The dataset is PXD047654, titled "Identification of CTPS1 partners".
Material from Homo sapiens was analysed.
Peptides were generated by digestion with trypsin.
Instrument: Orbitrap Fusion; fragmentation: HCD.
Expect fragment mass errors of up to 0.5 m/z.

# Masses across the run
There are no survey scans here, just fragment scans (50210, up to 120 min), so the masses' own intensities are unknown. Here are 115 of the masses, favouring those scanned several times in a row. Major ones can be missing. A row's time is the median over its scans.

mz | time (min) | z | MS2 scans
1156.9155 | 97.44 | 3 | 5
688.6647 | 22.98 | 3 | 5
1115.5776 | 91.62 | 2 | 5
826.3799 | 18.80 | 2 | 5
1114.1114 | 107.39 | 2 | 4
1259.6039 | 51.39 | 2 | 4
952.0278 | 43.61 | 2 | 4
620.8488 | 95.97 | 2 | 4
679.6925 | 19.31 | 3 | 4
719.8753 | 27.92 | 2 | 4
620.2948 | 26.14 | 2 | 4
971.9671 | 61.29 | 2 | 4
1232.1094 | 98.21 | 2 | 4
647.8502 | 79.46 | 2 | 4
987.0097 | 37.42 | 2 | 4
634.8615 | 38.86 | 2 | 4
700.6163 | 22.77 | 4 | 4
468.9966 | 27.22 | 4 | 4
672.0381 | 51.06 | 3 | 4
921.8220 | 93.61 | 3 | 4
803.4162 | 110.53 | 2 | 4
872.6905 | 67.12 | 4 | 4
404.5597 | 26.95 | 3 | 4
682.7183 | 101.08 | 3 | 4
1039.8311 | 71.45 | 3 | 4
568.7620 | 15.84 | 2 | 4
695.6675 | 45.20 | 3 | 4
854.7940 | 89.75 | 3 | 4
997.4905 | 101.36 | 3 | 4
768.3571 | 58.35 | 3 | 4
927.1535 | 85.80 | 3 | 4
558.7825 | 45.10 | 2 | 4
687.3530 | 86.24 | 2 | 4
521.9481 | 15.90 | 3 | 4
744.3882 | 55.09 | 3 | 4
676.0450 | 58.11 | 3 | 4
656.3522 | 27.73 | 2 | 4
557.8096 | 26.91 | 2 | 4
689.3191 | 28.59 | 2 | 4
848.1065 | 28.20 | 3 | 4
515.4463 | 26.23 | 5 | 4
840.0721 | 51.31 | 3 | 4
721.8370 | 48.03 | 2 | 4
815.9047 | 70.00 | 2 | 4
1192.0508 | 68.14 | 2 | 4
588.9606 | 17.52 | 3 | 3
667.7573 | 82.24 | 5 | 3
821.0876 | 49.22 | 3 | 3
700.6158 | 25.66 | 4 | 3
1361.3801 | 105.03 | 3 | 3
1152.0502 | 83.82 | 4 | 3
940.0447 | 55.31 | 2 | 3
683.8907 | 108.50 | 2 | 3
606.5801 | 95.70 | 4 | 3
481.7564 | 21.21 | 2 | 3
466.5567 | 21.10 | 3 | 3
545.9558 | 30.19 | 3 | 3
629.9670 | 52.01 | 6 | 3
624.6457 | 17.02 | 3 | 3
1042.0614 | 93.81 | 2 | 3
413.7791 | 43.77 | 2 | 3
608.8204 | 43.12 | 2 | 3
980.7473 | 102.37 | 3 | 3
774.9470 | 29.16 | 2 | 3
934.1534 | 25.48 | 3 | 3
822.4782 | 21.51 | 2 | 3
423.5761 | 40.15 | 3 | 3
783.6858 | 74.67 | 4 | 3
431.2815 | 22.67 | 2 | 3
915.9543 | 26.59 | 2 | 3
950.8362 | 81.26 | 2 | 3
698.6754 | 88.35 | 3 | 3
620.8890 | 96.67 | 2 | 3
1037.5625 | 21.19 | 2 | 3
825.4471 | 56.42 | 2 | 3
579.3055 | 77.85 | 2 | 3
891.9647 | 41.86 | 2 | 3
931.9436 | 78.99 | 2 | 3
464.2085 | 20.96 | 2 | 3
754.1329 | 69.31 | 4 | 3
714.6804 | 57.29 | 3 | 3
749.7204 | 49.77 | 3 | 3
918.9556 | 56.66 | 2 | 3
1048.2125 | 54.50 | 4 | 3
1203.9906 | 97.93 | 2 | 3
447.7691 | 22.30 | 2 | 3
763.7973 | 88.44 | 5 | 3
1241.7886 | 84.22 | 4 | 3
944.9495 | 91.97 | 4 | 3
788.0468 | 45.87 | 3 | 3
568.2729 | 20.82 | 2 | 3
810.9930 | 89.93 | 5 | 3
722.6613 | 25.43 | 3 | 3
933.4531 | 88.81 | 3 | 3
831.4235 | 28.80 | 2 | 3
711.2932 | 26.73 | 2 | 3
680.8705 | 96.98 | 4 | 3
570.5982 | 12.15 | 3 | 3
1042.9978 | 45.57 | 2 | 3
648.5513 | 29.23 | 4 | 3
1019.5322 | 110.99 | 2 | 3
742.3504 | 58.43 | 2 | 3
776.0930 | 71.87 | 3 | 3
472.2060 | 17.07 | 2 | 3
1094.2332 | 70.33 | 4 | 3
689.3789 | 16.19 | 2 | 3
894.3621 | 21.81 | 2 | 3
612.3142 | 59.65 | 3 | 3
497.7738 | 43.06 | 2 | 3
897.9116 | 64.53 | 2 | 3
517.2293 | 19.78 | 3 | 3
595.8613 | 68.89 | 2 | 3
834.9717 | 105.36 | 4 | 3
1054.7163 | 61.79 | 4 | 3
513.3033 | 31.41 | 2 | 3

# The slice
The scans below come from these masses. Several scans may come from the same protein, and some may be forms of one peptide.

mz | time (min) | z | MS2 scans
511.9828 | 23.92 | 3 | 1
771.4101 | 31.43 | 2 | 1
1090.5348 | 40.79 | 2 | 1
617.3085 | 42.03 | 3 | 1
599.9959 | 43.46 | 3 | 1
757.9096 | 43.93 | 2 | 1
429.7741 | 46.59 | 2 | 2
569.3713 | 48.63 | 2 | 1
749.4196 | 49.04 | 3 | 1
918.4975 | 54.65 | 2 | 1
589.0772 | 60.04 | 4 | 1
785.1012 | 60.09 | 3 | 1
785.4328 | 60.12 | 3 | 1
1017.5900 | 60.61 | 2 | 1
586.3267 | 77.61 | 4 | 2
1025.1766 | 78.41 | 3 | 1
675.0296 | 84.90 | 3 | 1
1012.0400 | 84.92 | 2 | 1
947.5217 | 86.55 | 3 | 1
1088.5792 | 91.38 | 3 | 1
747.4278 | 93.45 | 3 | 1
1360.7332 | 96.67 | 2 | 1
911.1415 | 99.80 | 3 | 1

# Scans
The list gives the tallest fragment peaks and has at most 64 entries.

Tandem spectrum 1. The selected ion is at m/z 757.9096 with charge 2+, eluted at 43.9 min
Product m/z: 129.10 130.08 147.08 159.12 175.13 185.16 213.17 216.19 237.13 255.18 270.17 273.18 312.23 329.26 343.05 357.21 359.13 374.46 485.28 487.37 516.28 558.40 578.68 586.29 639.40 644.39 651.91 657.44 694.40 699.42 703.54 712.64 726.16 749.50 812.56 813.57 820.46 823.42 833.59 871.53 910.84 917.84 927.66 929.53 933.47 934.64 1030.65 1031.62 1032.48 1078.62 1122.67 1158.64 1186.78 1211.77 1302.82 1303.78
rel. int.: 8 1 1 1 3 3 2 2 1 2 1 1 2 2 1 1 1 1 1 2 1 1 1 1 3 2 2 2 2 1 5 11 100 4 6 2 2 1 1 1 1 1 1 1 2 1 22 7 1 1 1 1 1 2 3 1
ID: M(+15.99)RNGIDILVGTPGR (strong, 90%)
From: Nucleolar RNA helicase 2 (DDX21, Q9NR30)
Assigned peaks:
175.13: y1
329.26: y3
487.37: y5
812.56: y8
703.54: b6
312.23: y3-NH3
813.57: y8 isotope

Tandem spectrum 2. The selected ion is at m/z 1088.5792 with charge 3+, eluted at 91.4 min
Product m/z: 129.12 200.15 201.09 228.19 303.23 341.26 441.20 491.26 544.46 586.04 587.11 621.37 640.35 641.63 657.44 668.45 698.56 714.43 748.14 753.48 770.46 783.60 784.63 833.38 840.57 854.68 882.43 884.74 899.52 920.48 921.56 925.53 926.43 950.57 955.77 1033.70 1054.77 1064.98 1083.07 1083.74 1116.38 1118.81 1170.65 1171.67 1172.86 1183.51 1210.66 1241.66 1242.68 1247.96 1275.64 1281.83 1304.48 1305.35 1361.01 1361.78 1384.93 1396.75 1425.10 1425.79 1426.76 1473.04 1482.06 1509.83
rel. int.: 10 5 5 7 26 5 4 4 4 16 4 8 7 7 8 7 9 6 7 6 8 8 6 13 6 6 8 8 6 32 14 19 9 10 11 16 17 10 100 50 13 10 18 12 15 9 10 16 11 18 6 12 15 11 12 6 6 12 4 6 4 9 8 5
ID: QSAEKLIEEKGAVEALAAALAHISGATSVDQR (very strong, 99%)
From: Nucleolar RNA helicase 2 (DDX21, Q9NR30)
Assigned peaks:
303.23: y2
833.38: y8
920.48: y9
1033.70: y10
1170.65: y11
586.04: y11^2
1241.66: y12
621.37: y12^2
1425.79: y14
1054.77: y22^2
1118.81: y23^2
1183.51: y24^2
1247.96: y25^2
1304.48: y26^2
1361.01: y27^2
1425.10: y28^2
950.57: y28^3
544.46: b5
657.44: b6
770.46: b7
899.52: b8
884.74: b17^2
955.77: b19^2
1116.38: b22^2
1172.86: b23^2
640.35: b6-NH3
753.48: b7-NH3
882.43: b8-NH3
921.56: y9 isotope
1171.67: y11 isotope
1242.68: y12 isotope
1426.76: y14 isotope

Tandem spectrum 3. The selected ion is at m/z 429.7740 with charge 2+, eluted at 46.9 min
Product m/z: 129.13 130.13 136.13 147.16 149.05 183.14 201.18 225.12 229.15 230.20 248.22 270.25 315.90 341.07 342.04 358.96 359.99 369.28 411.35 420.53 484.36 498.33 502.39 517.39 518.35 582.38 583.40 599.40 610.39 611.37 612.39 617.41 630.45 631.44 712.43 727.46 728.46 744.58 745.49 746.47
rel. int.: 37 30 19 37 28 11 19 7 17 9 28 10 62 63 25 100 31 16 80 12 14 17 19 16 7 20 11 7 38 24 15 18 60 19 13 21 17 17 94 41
ID: EVLRLTK (very strong, 98%)
From: Pre-mRNA-processing-splicing factor 8 (PRPF8, Q6P2Q9)
Assigned peaks:
147.16: y1
248.22: y2
517.39: y4
630.45: y5
315.90: y5^2
229.15: b2
498.33: b4
712.43: b6
129.13: y1-H2O
201.18: a2
518.35: y4 isotope
631.44: y5 isotope

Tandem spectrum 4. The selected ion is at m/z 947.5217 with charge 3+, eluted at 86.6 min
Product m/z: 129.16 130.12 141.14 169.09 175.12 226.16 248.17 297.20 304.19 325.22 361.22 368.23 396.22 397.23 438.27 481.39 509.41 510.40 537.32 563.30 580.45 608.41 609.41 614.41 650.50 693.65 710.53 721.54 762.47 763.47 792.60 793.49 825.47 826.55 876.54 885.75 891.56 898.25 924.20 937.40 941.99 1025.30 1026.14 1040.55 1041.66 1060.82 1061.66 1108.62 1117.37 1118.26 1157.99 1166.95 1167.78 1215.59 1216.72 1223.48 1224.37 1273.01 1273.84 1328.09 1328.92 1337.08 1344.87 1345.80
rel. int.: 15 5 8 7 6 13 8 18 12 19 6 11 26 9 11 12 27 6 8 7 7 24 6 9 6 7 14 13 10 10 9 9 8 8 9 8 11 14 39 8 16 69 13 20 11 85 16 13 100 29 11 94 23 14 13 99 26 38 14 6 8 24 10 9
ID: APQVLVLAPTRELANQVSKDFSDITK (very strong, 99%)
From: Nucleolar RNA helicase 2 (DDX21, Q9NR30)
Assigned peaks:
248.17: y2
361.22: y3
563.30: y5
710.53: y6
825.47: y7
1040.55: y9
1025.30: y18^2
1060.82: y19^2
1117.37: y20^2
1166.95: y21^2
1223.48: y22^2
1273.01: y23^2
1337.08: y24^2
891.56: y24^3
924.20: y25^3
169.09: b2
297.20: b3
396.22: b4
509.41: b5
608.41: b6
721.54: b7
792.60: b8
129.16: y1-H2O
141.14: a2
368.23: a4
481.39: a5
580.45: a6
397.23: b4 isotope
510.40: b5 isotope
609.41: b6 isotope
1041.66: y9 isotope

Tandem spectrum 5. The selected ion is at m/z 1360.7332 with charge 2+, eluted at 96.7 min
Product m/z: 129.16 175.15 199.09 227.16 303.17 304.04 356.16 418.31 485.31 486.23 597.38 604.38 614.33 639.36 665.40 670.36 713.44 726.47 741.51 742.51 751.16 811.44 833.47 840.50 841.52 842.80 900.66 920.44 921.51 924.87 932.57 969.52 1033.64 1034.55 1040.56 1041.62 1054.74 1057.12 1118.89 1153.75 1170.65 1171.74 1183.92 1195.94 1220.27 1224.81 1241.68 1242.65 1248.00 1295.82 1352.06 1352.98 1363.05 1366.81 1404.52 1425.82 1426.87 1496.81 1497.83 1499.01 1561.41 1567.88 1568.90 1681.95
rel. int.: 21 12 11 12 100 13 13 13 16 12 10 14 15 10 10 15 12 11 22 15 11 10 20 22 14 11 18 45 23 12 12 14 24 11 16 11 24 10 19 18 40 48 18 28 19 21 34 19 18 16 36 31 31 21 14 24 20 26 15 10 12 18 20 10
Against scan 2, this peptide measures about 543.26 Da lighter. Shared peaks include scan 2's y9, y10, y11, y12, y14, y22^2, y23^2 and y25^2. Moved by the same mass: that scan's b7 to 227.16 (b2 here), b8 to 356.16 (b3 here).
ID: LIEEKGAVEALAAALAHISGATSVDQR (very strong, 99%)
From: Nucleolar RNA helicase 2 (DDX21, Q9NR30)
Assigned peaks:
175.15: y1
303.17: y2
418.31: y3
604.38: y5
833.47: y8
920.44: y9
1033.64: y10
1170.65: y11
1241.68: y12
1425.82: y14
1496.81: y15
1567.88: y16
1054.74: y22^2
1118.89: y23^2
1248.00: y25^2
227.16: b2
356.16: b3
485.31: b4
670.36: b6
741.51: b7
840.50: b8
969.52: b9
1040.56: b10
1153.75: b11
1224.81: b12
1295.82: b13
1366.81: b14
199.09: a2
713.44: a7 or y14^2
1352.06: precursor-H2O^2
841.52: b8 isotope
921.51: y9 isotope
1034.55: y10 isotope
1041.62: b10 isotope
1242.65: y12 isotope
1426.87: y14 isotope
1497.83: y15 isotope
1568.90: y16 isotope

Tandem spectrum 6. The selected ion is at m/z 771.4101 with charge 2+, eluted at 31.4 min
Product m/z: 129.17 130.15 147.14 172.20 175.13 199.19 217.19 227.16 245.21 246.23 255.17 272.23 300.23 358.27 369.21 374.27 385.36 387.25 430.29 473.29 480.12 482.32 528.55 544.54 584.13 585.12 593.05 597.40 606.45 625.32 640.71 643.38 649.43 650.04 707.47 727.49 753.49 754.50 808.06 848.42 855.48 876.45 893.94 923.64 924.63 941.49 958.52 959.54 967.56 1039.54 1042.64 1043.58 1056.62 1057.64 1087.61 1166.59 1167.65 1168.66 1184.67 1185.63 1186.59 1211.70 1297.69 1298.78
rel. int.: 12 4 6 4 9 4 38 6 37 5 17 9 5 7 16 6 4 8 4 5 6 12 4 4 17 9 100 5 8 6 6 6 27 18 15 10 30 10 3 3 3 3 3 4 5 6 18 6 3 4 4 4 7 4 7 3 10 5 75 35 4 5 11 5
ID: MILPEGIQRENNK (very strong, 99%)
From: Activating signal cointegrator 1 complex subunit 3 (ASCC3, Q8N3C0)
Assigned peaks:
147.14: y1
958.52: y8
1087.61: y9
544.54: y9^2
1184.67: y10
593.05: y10^2
1297.69: y11
649.43: y11^2
245.21: b2
358.27: b3
754.50: b7
1167.65: b10
129.17: y1-H2O
643.38: y5-NH3
941.49: y8-NH3
1166.59: y10-H2O
227.16: b2-H2O
217.19: a2
959.54: y8 isotope
1168.66: b10 isotope
1185.63: y10 isotope
1298.78: y11 isotope

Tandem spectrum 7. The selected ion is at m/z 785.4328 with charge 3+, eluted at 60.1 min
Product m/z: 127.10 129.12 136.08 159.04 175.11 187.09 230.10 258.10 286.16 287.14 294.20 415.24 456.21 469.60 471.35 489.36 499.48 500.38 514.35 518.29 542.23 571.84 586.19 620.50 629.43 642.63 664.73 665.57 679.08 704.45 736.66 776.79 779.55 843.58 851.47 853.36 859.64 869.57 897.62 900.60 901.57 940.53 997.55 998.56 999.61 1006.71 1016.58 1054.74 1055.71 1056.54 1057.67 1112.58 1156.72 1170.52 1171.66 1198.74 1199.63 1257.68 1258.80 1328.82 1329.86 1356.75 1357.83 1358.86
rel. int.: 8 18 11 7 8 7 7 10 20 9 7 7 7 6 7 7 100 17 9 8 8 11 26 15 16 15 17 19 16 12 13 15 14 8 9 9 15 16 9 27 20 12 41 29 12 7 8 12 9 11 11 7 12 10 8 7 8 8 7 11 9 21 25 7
ID: ASSKDAIRLLDSVPPTAISHFK picked at isotope +1 (very strong, 99%)
From: Nucleolar RNA helicase 2 (DDX21, Q9NR30)
Assigned peaks:
294.20: y2
518.29: y4
900.60: y8
997.55: y9
499.48: y9^2
897.62: y16^2
1054.74: y19^2
159.04: b2
489.36: b5
415.24: b8^2
1170.52: b11
586.19: b11^2
1257.68: b12
629.43: b12^2
1356.75: b13
679.08: b13^2
736.66: b21^3
129.12: y1-H2O
542.23: b6-H2O
620.50: b12-H2O^2
901.57: y8 isotope
998.56: y9 isotope
1171.66: b11 isotope
1258.80: b12 isotope

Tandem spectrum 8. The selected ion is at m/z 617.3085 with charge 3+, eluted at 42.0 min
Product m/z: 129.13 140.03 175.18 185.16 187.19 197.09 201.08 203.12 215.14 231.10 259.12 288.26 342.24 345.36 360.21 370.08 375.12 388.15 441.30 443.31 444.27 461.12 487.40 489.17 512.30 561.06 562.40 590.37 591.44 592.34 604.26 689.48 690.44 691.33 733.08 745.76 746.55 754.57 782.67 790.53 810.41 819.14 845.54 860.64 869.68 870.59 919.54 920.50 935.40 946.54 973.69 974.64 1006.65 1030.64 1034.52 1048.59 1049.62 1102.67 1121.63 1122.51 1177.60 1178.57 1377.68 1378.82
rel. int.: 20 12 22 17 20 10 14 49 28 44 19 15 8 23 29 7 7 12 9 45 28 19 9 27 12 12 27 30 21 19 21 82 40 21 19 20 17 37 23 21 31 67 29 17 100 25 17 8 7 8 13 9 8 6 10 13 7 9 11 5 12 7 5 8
ID: TEEIAEEEETVFPKAK (very strong, 99%)
From: Nucleolar RNA helicase 2 (DDX21, Q9NR30)
Assigned peaks:
443.31: y4
590.37: y5
689.48: y6
345.36: y6^2
790.53: y7
919.54: y8
1048.59: y9
1177.60: y10
1377.68: y12
745.76: y13^2
810.41: y14^2
231.10: b2
360.21: b3
129.13: y1-H2O
201.08: y2-NH3
1030.64: y9-H2O
342.24: b3-H2O
203.12: a2
690.44: y6 isotope
920.50: y8 isotope
1049.62: y9 isotope
1178.57: y10 isotope

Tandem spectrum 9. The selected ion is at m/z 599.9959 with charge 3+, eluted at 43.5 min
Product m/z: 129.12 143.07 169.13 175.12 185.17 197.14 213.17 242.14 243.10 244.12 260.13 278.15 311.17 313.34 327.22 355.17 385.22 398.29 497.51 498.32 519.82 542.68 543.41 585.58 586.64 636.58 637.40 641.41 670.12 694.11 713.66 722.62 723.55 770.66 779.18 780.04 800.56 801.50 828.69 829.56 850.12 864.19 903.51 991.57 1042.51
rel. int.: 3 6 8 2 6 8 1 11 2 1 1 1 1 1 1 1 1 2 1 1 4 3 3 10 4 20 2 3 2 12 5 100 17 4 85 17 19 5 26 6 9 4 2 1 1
ID: AAVIGDVIRVYSGHQGR (very strong, 99%)
From: Nucleolar RNA helicase 2 (DDX21, Q9NR30)
Assigned peaks:
175.12: y1
641.41: y6
903.51: y8
636.58: y11^2
694.11: y12^2
722.62: y13^2
779.18: y14^2
519.82: y14^3
828.69: y15^2
864.19: y16^2
143.07: b2
242.14: b3

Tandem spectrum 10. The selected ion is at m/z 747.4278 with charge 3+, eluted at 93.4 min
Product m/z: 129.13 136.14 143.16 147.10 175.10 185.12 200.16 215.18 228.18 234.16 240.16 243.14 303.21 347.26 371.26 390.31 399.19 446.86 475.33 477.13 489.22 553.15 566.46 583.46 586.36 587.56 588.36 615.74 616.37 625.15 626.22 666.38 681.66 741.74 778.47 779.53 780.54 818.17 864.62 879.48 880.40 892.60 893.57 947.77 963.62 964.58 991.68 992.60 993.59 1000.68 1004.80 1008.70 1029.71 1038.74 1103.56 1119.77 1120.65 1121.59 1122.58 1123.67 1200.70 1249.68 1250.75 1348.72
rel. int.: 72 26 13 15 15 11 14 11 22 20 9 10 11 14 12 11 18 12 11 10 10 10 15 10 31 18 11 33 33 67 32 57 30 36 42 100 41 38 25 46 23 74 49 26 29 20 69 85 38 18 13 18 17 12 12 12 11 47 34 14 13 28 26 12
ID: RLEPLGIIVKELTGDMQLSK (very strong, 99%)
From: Activating signal cointegrator 1 complex subunit 3 (ASCC3, Q8N3C0)
Assigned peaks:
147.10: y1
234.16: y2
347.26: y3
475.33: y4
778.47: y7
879.48: y8
992.60: y9
1121.59: y10
1249.68: y11
1348.72: y12
399.19: b3
200.16: b3^2
666.38: b6
779.53: b7
390.31: b7^2
892.60: b8
446.86: b8^2
991.68: b9
1119.77: b10
625.15: b11^2
681.66: b12^2
818.17: b15^2
947.77: b17^2
1103.56: y10-H2O
1038.74: b19-H2O^2
371.26: a3
129.13: a1 or y1-H2O
741.74: precursor-H2O^3
780.54: b7 isotope
880.40: y8 isotope
893.57: b8 isotope
993.59: y9 isotope
1122.58: y10 isotope
1250.75: y11 isotope

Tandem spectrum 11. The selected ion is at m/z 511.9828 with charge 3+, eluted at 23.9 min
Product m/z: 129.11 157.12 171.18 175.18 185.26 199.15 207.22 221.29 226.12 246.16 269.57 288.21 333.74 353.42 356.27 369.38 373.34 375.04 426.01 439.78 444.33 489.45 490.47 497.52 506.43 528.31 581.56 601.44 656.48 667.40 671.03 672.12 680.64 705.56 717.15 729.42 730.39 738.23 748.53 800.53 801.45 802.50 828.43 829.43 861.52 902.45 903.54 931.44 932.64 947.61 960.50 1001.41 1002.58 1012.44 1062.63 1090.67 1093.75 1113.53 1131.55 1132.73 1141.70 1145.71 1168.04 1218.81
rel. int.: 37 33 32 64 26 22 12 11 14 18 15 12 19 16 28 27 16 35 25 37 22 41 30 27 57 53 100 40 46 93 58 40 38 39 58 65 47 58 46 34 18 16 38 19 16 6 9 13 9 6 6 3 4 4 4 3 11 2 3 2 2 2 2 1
ID: RGRAPQVLVLAPTR (very strong, 99%)
From: Nucleolar RNA helicase 2 (DDX21, Q9NR30)
Assigned peaks:
175.18: y1
373.34: y3
444.33: y4
656.48: y6
1093.75: y10
221.29: b4^2
269.57: b5^2
333.74: b6^2
439.78: b8^2
489.45: b9^2
1090.67: b10
581.56: b11^2
680.64: b13^2
157.12: y1-H2O
356.27: y3-NH3
861.52: b8-NH3
960.50: b9-NH3
129.11: a1

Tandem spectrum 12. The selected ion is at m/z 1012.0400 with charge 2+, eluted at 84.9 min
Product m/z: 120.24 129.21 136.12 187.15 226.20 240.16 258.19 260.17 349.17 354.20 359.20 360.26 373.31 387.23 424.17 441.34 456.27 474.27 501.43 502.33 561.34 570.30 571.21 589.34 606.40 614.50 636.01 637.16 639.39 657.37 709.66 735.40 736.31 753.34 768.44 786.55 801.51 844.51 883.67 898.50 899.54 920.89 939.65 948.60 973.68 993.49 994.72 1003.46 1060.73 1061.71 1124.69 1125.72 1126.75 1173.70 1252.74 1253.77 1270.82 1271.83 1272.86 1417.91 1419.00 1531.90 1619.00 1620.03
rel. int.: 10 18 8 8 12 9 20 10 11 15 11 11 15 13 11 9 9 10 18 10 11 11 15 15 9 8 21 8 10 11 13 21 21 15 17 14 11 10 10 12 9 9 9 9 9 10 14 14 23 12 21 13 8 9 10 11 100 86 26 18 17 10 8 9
ID: EGAFSNFPISEETIKLLK (very strong, 99%)
From: Nucleolar RNA helicase 2 (DDX21, Q9NR30) (or a close relative)
Assigned peaks:
260.17: y2
373.31: y3
501.43: y4
614.50: y5
844.51: y7
973.68: y8
1060.73: y9
1173.70: y10
1270.82: y11
636.01: y11^2
1417.91: y12
709.66: y12^2
1531.90: y13
1619.00: y14
883.67: y15^2
187.15: b2
258.19: b3
606.40: b6
753.34: b7
129.21: y1-H2O
1253.77: y11-NH3
240.16: b3-H2O
387.23: b4-H2O
474.27: b5-H2O
589.34: b6-NH3
735.40: b7-H2O
120.24: imm(F)
1061.71: y9 isotope
1271.83: y11 isotope
1419.00: y12 isotope
1620.03: y14 isotope

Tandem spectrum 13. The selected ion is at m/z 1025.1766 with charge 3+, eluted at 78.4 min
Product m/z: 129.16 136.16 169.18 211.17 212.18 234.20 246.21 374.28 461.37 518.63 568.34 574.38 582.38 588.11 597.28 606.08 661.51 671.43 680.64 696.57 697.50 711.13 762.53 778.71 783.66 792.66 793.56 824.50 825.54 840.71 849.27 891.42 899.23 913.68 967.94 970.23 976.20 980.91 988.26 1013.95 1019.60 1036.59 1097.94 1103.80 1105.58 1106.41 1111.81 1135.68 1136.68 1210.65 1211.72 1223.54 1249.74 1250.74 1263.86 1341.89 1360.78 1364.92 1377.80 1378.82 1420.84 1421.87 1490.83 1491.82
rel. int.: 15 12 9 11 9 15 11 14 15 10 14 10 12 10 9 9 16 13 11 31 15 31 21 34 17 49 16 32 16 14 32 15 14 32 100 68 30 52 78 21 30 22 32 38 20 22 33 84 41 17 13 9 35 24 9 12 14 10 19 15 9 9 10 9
ID: (-17.03)-QGREQNKPDSSPLYIQNPFETSLNISK (very strong, 99%)
From: Poly(A) RNA polymerase, mitochondrial (MTPAP, Q9NVV4)
Assigned peaks:
234.20: y2
461.37: y4
574.38: y5
661.51: y6
762.53: y7
891.42: y8
1135.68: y10
568.34: y10^2
1249.74: y11
1377.80: y12
1490.83: y13
976.20: y17^2
988.26: y26^3
169.18: b2
582.38: b5
824.50: b7
1036.59: b9
1210.65: b11
606.08: b11^2
711.13: b13^2
792.66: b14^2
849.27: b15^2
970.23: b17^2
129.16: y1-H2O
1360.78: y12-NH3
1105.58: b10-H2O
783.66: b14-H2O^2
1420.84: b13 or b25^2
136.16: imm(Y)
825.54: b7 isotope
1136.68: y10 isotope
1211.72: b11 isotope
1378.82: y12 isotope
1491.82: y13 isotope

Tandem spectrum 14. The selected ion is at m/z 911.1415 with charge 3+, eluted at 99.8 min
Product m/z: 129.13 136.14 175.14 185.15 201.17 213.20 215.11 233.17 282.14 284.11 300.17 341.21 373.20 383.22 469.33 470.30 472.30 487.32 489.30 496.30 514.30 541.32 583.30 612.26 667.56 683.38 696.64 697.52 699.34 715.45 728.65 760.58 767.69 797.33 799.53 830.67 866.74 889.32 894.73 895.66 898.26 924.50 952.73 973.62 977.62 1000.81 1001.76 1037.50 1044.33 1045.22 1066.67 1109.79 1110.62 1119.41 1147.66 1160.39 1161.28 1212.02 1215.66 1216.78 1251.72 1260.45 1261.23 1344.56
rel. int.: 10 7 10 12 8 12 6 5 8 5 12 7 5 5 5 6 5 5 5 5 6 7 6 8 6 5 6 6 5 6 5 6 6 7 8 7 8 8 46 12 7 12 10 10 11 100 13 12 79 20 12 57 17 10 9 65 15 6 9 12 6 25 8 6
ID: VLSLTMSPDGATVASAAADETLRLWR (strong, 90%)
From: Cell division cycle protein 20 homolog (CDC20, Q12834)
Assigned peaks:
175.14: y1
973.62: y7
830.67: y15^2
894.73: y17^2
1000.81: y19^2
1044.33: y20^2
1109.79: y21^2
1160.39: y22^2
1216.78: y23^2
1260.45: y24^2
213.20: b2
300.17: b3
514.30: b5
282.14: b3-H2O
496.30: b5-H2O
185.15: a2

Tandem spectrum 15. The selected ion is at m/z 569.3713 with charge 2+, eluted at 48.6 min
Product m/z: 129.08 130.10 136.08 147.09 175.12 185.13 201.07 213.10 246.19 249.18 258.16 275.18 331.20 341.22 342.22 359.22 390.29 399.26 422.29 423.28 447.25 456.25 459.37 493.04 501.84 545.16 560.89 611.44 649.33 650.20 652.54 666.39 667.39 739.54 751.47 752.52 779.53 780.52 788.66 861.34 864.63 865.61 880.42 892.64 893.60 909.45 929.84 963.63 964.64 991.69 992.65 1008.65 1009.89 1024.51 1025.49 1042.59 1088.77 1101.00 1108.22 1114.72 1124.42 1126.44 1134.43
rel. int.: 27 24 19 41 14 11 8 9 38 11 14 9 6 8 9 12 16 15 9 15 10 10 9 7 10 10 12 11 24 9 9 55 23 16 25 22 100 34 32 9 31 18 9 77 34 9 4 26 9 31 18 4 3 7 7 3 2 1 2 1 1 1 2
Compared with scan 10, this peptide measures about 1102.53 Da lighter. Recurring here: that scan's b3, b6, b7, b7^2, b8, b9 and y1. Shifted by that mass: that scan's y12 to 246.19 (y2 here).
ID: RLEPLGIIVK (very strong, 99%)
From: Activating signal cointegrator 1 complex subunit 3 (ASCC3, Q8N3C0)
Assigned peaks:
147.09: y1
246.19: y2
359.22: y3
739.54: y7
399.26: b3
666.39: b6
779.53: b7
390.29: b7^2
892.64: b8
991.69: b9
341.22: y3-H2O
342.22: y3-NH3
649.33: b6-NH3
751.47: a7
129.08: y1-H2O or a1
963.63: y9-H2O or a9
650.20: b6-NH3 isotope
667.39: b6 isotope
780.52: b7 isotope
893.60: b8 isotope
992.65: b9 isotope

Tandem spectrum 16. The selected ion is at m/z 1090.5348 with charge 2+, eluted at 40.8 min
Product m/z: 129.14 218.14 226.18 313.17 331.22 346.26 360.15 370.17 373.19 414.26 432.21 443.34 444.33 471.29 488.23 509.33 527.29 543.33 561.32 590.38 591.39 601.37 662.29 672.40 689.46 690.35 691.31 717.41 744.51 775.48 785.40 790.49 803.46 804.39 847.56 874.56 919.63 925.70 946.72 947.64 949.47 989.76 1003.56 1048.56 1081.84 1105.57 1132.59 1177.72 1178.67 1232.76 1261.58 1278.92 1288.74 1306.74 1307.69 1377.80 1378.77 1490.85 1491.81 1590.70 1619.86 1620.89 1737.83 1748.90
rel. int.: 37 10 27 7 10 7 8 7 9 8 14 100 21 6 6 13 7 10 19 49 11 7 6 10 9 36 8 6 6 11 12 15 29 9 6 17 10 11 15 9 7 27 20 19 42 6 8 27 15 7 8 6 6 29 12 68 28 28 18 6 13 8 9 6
Relative to scan 8, this peptide measures about 330.15 Da heavier. The peaks in common include that scan's y4, y5, y6, y7, y8, y9, y10 and y12. Moved by the same mass: scan 8's b2 to 561.32 (b5 here), b3 to 690.35 (b6 here).
ID: SDKTEEIAEEEETVFPKAK (very strong, 99%)
From: Nucleolar RNA helicase 2 (DDX21, Q9NR30)
Assigned peaks:
218.14: y2
346.26: y3
443.34: y4
590.38: y5
689.46: y6
790.49: y7
919.63: y8
1048.56: y9
1177.72: y10
1306.74: y11
1377.80: y12
1490.85: y13
1619.86: y14
1748.90: y15
925.70: y16^2
989.76: y17^2
331.22: b3
432.21: b4
561.32: b5
690.35: b6
803.46: b7
874.56: b8
1003.56: b9
1132.59: b10
1261.58: b11
1590.70: b14
1737.83: b15
129.14: y1-H2O
1288.74: y11-H2O
313.17: b3-H2O
414.26: b4-H2O
543.33: b5-H2O
672.40: b6-H2O
785.40: b7-H2O
662.29: a6
775.48: a7
1081.84: precursor-H2O^2
444.33: y4 isotope
591.39: y5 isotope
691.31: b6 isotope
804.39: b7 isotope
1178.67: y10 isotope
1307.69: y11 isotope
1378.77: y12 isotope
1491.81: y13 isotope
1620.89: y14 isotope

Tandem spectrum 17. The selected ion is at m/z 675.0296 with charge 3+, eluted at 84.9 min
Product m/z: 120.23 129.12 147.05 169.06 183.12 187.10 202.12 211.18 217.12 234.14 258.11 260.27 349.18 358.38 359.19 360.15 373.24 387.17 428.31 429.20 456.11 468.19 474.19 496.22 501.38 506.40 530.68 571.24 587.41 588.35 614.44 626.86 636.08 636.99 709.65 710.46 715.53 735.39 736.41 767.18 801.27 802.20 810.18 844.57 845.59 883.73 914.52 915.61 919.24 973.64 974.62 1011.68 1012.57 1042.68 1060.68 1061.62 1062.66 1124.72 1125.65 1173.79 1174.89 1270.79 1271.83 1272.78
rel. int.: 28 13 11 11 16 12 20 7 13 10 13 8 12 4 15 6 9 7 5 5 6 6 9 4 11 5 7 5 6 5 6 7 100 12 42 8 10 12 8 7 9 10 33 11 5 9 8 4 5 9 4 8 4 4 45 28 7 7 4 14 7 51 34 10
The same neutral mass as scan 12, in a different charge state and at about the same time. Recurring here: that scan's y7, y8, y9, y10, y11, y11^2, y12^2 and y15^2.
ID: EGAFSNFPISEETIKLLK (very strong, 99%)
From: Nucleolar RNA helicase 2 (DDX21, Q9NR30) (or a close relative)
Assigned peaks:
147.05: y1
260.27: y2
373.24: y3
501.38: y4
614.44: y5
715.53: y6
358.38: y6^2
844.57: y7
973.64: y8
1060.68: y9
1173.79: y10
587.41: y10^2
1270.79: y11
636.08: y11^2
709.65: y12^2
810.18: y14^2
883.73: y15^2
919.24: y16^2
187.10: b2
258.11: b3
129.12: y1-H2O
1042.68: y9-H2O
626.86: y11-H2O^2
169.06: b2-H2O
387.17: b4-H2O
474.19: b5-H2O
735.39: b7-H2O
120.23: imm(F)
845.59: y7 isotope
974.62: y8 isotope
1061.62: y9 isotope
1174.89: y10 isotope
1271.83: y11 isotope

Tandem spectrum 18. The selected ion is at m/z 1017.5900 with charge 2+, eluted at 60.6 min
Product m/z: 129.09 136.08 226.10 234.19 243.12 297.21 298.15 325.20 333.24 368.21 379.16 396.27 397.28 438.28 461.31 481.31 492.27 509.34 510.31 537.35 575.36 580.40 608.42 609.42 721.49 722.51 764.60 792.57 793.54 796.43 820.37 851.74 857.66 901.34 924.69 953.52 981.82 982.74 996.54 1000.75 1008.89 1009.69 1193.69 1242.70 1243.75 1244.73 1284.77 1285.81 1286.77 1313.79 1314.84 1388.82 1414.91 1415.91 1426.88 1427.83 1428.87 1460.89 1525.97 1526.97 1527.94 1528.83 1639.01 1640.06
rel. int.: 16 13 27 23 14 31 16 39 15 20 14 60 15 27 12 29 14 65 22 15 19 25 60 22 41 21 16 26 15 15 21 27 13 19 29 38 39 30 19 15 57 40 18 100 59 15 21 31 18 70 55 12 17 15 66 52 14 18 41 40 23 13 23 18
Relative to scan 4, the neutral mass is about 806.38 Da lighter. The peaks in common include that scan's b3, b4, b5, b6, b7 and b8. Shifted by that mass, divided by the ion's charge: that scan's y9 to 234.19 (y2 here), y22^2 to 820.37 (y15^2 here).
ID: APQVLVLAPTRELANQVSK (very strong, 99%)
From: Nucleolar RNA helicase 2 (DDX21, Q9NR30)
Assigned peaks:
234.19: y2
333.24: y3
461.31: y4
575.36: y5
1242.70: y11
1313.79: y12
1426.88: y13
1525.97: y14
1639.01: y15
820.37: y15^2
297.21: b3
396.27: b4
509.34: b5
608.42: b6
721.49: b7
792.57: b8
1388.82: b13
851.74: b16^2
129.09: y1-H2O
924.69: y17-H2O^2
379.16: b4-NH3
492.27: b5-NH3
368.21: a4
481.31: a5
580.40: a6
764.60: a8
1008.89: precursor-H2O^2
397.28: b4 isotope
510.31: b5 isotope
609.42: b6 isotope
722.51: b7 isotope
793.54: b8 isotope
1243.75: y11 isotope
1314.84: y12 isotope
1427.83: y13 isotope
1526.97: y14 isotope
1640.06: y15 isotope

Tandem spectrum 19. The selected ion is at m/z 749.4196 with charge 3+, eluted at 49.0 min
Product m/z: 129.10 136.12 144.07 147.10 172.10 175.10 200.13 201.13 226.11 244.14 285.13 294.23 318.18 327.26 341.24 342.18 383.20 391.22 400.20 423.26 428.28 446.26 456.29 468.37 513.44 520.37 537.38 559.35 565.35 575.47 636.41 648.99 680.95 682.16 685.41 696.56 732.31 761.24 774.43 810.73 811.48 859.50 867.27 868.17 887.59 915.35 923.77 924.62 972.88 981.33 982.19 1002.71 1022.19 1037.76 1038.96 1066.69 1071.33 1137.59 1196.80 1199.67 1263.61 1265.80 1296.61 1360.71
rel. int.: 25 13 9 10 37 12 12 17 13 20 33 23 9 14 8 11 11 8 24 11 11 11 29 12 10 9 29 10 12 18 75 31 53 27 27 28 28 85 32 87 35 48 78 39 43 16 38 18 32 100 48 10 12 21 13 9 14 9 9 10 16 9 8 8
ID: NGIDILVGTPGRIKDHIQNGK picked at isotope +1 (very strong, 99%)
From: Nucleolar RNA helicase 2 (DDX21, Q9NR30)
Assigned peaks:
147.10: y1
318.18: y3
446.26: y4
559.35: y5
811.48: y7
1265.80: y11
732.31: y13^2
761.24: y14^2
810.73: y15^2
867.27: y16^2
923.77: y17^2
981.33: y18^2
1037.76: y19^2
172.10: b2
285.13: b3
400.20: b4
129.10: y1-H2O
428.28: y4-H2O
383.20: b4-NH3
144.07: a2

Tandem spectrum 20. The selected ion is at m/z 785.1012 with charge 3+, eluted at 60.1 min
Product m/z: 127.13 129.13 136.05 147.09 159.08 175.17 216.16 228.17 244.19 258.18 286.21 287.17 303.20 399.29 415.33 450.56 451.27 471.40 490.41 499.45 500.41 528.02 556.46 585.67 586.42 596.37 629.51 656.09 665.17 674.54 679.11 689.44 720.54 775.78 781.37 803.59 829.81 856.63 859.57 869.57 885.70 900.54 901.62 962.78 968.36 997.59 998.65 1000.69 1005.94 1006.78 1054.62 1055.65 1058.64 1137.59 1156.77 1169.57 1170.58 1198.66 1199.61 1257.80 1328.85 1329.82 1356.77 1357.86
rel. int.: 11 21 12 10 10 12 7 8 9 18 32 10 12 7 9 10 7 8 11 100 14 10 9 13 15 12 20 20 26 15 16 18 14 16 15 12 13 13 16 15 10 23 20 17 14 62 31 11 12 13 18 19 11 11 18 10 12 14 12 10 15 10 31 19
ID: ASSKDAIRLLDSVPPTAISHFK (very strong, 99%)
From: Nucleolar RNA helicase 2 (DDX21, Q9NR30)
Assigned peaks:
147.09: y1
216.16: y3^2
803.59: y7
900.54: y8
997.59: y9
499.45: y9^2
1054.62: y19^2
159.08: b2
415.33: b8^2
1055.65: b10
1170.58: b11
1257.80: b12
629.51: b12^2
1356.77: b13
679.11: b13^2
129.13: y1-H2O
228.17: b3-H2O
998.65: y9 isotope
1357.86: b13 isotope

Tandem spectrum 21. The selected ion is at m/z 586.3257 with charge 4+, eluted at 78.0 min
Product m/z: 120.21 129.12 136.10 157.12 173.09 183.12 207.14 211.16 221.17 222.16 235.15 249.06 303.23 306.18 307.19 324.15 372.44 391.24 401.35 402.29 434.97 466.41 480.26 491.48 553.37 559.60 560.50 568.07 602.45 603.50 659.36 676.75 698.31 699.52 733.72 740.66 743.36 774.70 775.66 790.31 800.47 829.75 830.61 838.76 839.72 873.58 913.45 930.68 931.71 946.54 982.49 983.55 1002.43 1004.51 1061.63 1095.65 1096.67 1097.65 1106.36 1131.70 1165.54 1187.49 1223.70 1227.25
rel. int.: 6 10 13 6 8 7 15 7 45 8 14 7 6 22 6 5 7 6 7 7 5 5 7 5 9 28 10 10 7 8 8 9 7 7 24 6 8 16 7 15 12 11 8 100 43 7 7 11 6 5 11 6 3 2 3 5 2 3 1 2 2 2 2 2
ID: TFSFAIPLIEKLHGELQDRK (very strong, 99%)
From: Nucleolar RNA helicase 2 (DDX21, Q9NR30)
Assigned peaks:
303.23: y2
659.36: y5
982.49: y8
1095.65: y9
1223.70: y10
676.75: y11^2
733.72: y12^2
790.31: y13^2
838.76: y14^2
559.60: y14^3
930.68: y16^2
249.06: b2
129.12: y1-H2O
603.50: y10-H2O^2
829.75: y14-H2O^2
221.17: a2
120.21: imm(F)
983.55: y8 isotope
1096.67: y9 isotope

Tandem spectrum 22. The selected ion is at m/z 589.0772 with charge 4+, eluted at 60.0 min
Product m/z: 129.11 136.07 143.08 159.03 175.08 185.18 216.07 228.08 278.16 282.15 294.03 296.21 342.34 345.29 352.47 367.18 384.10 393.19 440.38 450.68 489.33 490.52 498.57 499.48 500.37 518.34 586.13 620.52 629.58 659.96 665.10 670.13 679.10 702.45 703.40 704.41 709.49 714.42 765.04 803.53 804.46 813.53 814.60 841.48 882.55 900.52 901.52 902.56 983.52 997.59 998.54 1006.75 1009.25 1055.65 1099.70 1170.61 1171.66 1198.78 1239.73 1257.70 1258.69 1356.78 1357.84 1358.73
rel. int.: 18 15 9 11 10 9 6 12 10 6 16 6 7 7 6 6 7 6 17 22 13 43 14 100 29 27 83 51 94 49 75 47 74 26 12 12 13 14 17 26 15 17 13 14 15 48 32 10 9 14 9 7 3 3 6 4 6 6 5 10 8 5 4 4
The same neutral mass as scan 20, in a different charge state and at about the same time. Shared peaks include scan 20's b12^2, b13, b13^2, y3^2, y7, y8, y9 and y9^2.
ID: ASSKDAIRLLDSVPPTAISHFK (very strong, 99%)
From: Nucleolar RNA helicase 2 (DDX21, Q9NR30)
Assigned peaks:
216.07: y3^2
518.34: y4
702.45: y6
803.53: y7
900.52: y8
997.59: y9
499.48: y9^2
159.03: b2
489.33: b5
1055.65: b10
1170.61: b11
586.13: b11^2
1257.70: b12
629.58: b12^2
1356.78: b13
679.10: b13^2
129.11: y1-H2O
882.55: y8-H2O
228.08: b3-H2O
1239.73: b12-H2O
620.52: b12-H2O^2
670.13: b13-H2O^2
703.40: y6 isotope
804.46: y7 isotope
901.52: y8 isotope
998.54: y9 isotope
1258.69: b12 isotope
1357.84: b13 isotope

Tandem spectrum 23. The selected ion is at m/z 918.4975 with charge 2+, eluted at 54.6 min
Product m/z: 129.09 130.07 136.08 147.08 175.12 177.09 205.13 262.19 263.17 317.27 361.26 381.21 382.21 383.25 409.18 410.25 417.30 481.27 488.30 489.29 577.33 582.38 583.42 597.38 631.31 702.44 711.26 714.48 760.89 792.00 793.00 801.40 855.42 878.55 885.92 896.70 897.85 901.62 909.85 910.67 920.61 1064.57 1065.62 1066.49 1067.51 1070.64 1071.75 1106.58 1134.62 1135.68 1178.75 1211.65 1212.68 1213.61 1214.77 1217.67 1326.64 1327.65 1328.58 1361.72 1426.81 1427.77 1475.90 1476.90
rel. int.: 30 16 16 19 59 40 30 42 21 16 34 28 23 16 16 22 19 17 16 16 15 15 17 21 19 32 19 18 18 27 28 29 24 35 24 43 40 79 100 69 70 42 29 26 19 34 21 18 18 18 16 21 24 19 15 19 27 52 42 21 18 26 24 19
ID: GFRNGSFGVLVATNVAAR (very strong, 99%)
From: Nucleolar RNA helicase 2 (DDX21, Q9NR30)
Assigned peaks:
175.12: y1
317.27: y3
631.31: y6
702.44: y7
801.40: y8
1070.64: y11
1217.67: y12
1361.72: y14
1475.90: y15
205.13: b2
361.26: b3
1134.62: b11
177.09: a2
1106.58: a11
909.85: precursor-H2O^2
1071.75: y11 isotope
1476.90: y15 isotope

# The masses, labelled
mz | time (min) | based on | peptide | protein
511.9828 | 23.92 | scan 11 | RGRAPQVLVLAPTR | DDX21
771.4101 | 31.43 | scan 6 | MILPEGIQRENNK | ASCC3
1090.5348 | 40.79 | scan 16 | SDKTEEIAEEEETVFPKAK | DDX21
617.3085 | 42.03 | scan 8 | TEEIAEEEETVFPKAK | DDX21
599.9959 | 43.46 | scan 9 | AAVIGDVIRVYSGHQGR | DDX21
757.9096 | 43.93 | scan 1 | M(+15.99)RNGIDILVGTPGR | DDX21
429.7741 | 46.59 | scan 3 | EVLRLTK | PRPF8
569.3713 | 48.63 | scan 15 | RLEPLGIIVK | ASCC3
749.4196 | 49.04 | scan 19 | NGIDILVGTPGRIKDHIQNGK picked at isotope +1 | DDX21
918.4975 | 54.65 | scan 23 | GFRNGSFGVLVATNVAAR | DDX21
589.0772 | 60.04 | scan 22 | ASSKDAIRLLDSVPPTAISHFK | DDX21
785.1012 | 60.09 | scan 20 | ASSKDAIRLLDSVPPTAISHFK | DDX21
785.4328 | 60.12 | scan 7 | ASSKDAIRLLDSVPPTAISHFK picked at isotope +1 | DDX21
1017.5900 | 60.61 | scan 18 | APQVLVLAPTRELANQVSK | DDX21
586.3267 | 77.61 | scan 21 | TFSFAIPLIEKLHGELQDRK | DDX21
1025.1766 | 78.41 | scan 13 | (-17.03)-QGREQNKPDSSPLYIQNPFETSLNISK | MTPAP
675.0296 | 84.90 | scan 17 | EGAFSNFPISEETIKLLK | DDX21 (or a close relative)
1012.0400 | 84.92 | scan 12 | EGAFSNFPISEETIKLLK | DDX21 (or a close relative)
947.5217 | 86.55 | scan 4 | APQVLVLAPTRELANQVSKDFSDITK | DDX21
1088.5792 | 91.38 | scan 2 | QSAEKLIEEKGAVEALAAALAHISGATSVDQR | DDX21
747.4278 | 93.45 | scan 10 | RLEPLGIIVKELTGDMQLSK | ASCC3
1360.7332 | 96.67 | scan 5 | LIEEKGAVEALAAALAHISGATSVDQR | DDX21
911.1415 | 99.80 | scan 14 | VLSLTMSPDGATVASAAADETLRLWR | CDC20

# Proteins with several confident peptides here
- Scans 1, 2, 4, 5, 7, 8, 9, 11, 12, 16, 17, 18, 19, 20, 21, 22 and 23: 14 peptides of Nucleolar RNA helicase 2 (DDX21, Q9NR30). These scans cover residues 38-56, 185-202, 237-285, 305-327, 424-440, 482-499 and 574-627 of its 783 residues. 1 of the peptides could also come from a close relative.
- Scans 6, 10 and 15: 3 peptides of Activating signal cointegrator 1 complex subunit 3 (ASCC3, Q8N3C0). These scans cover residues 424-436 and 553-572 of its 2202 residues.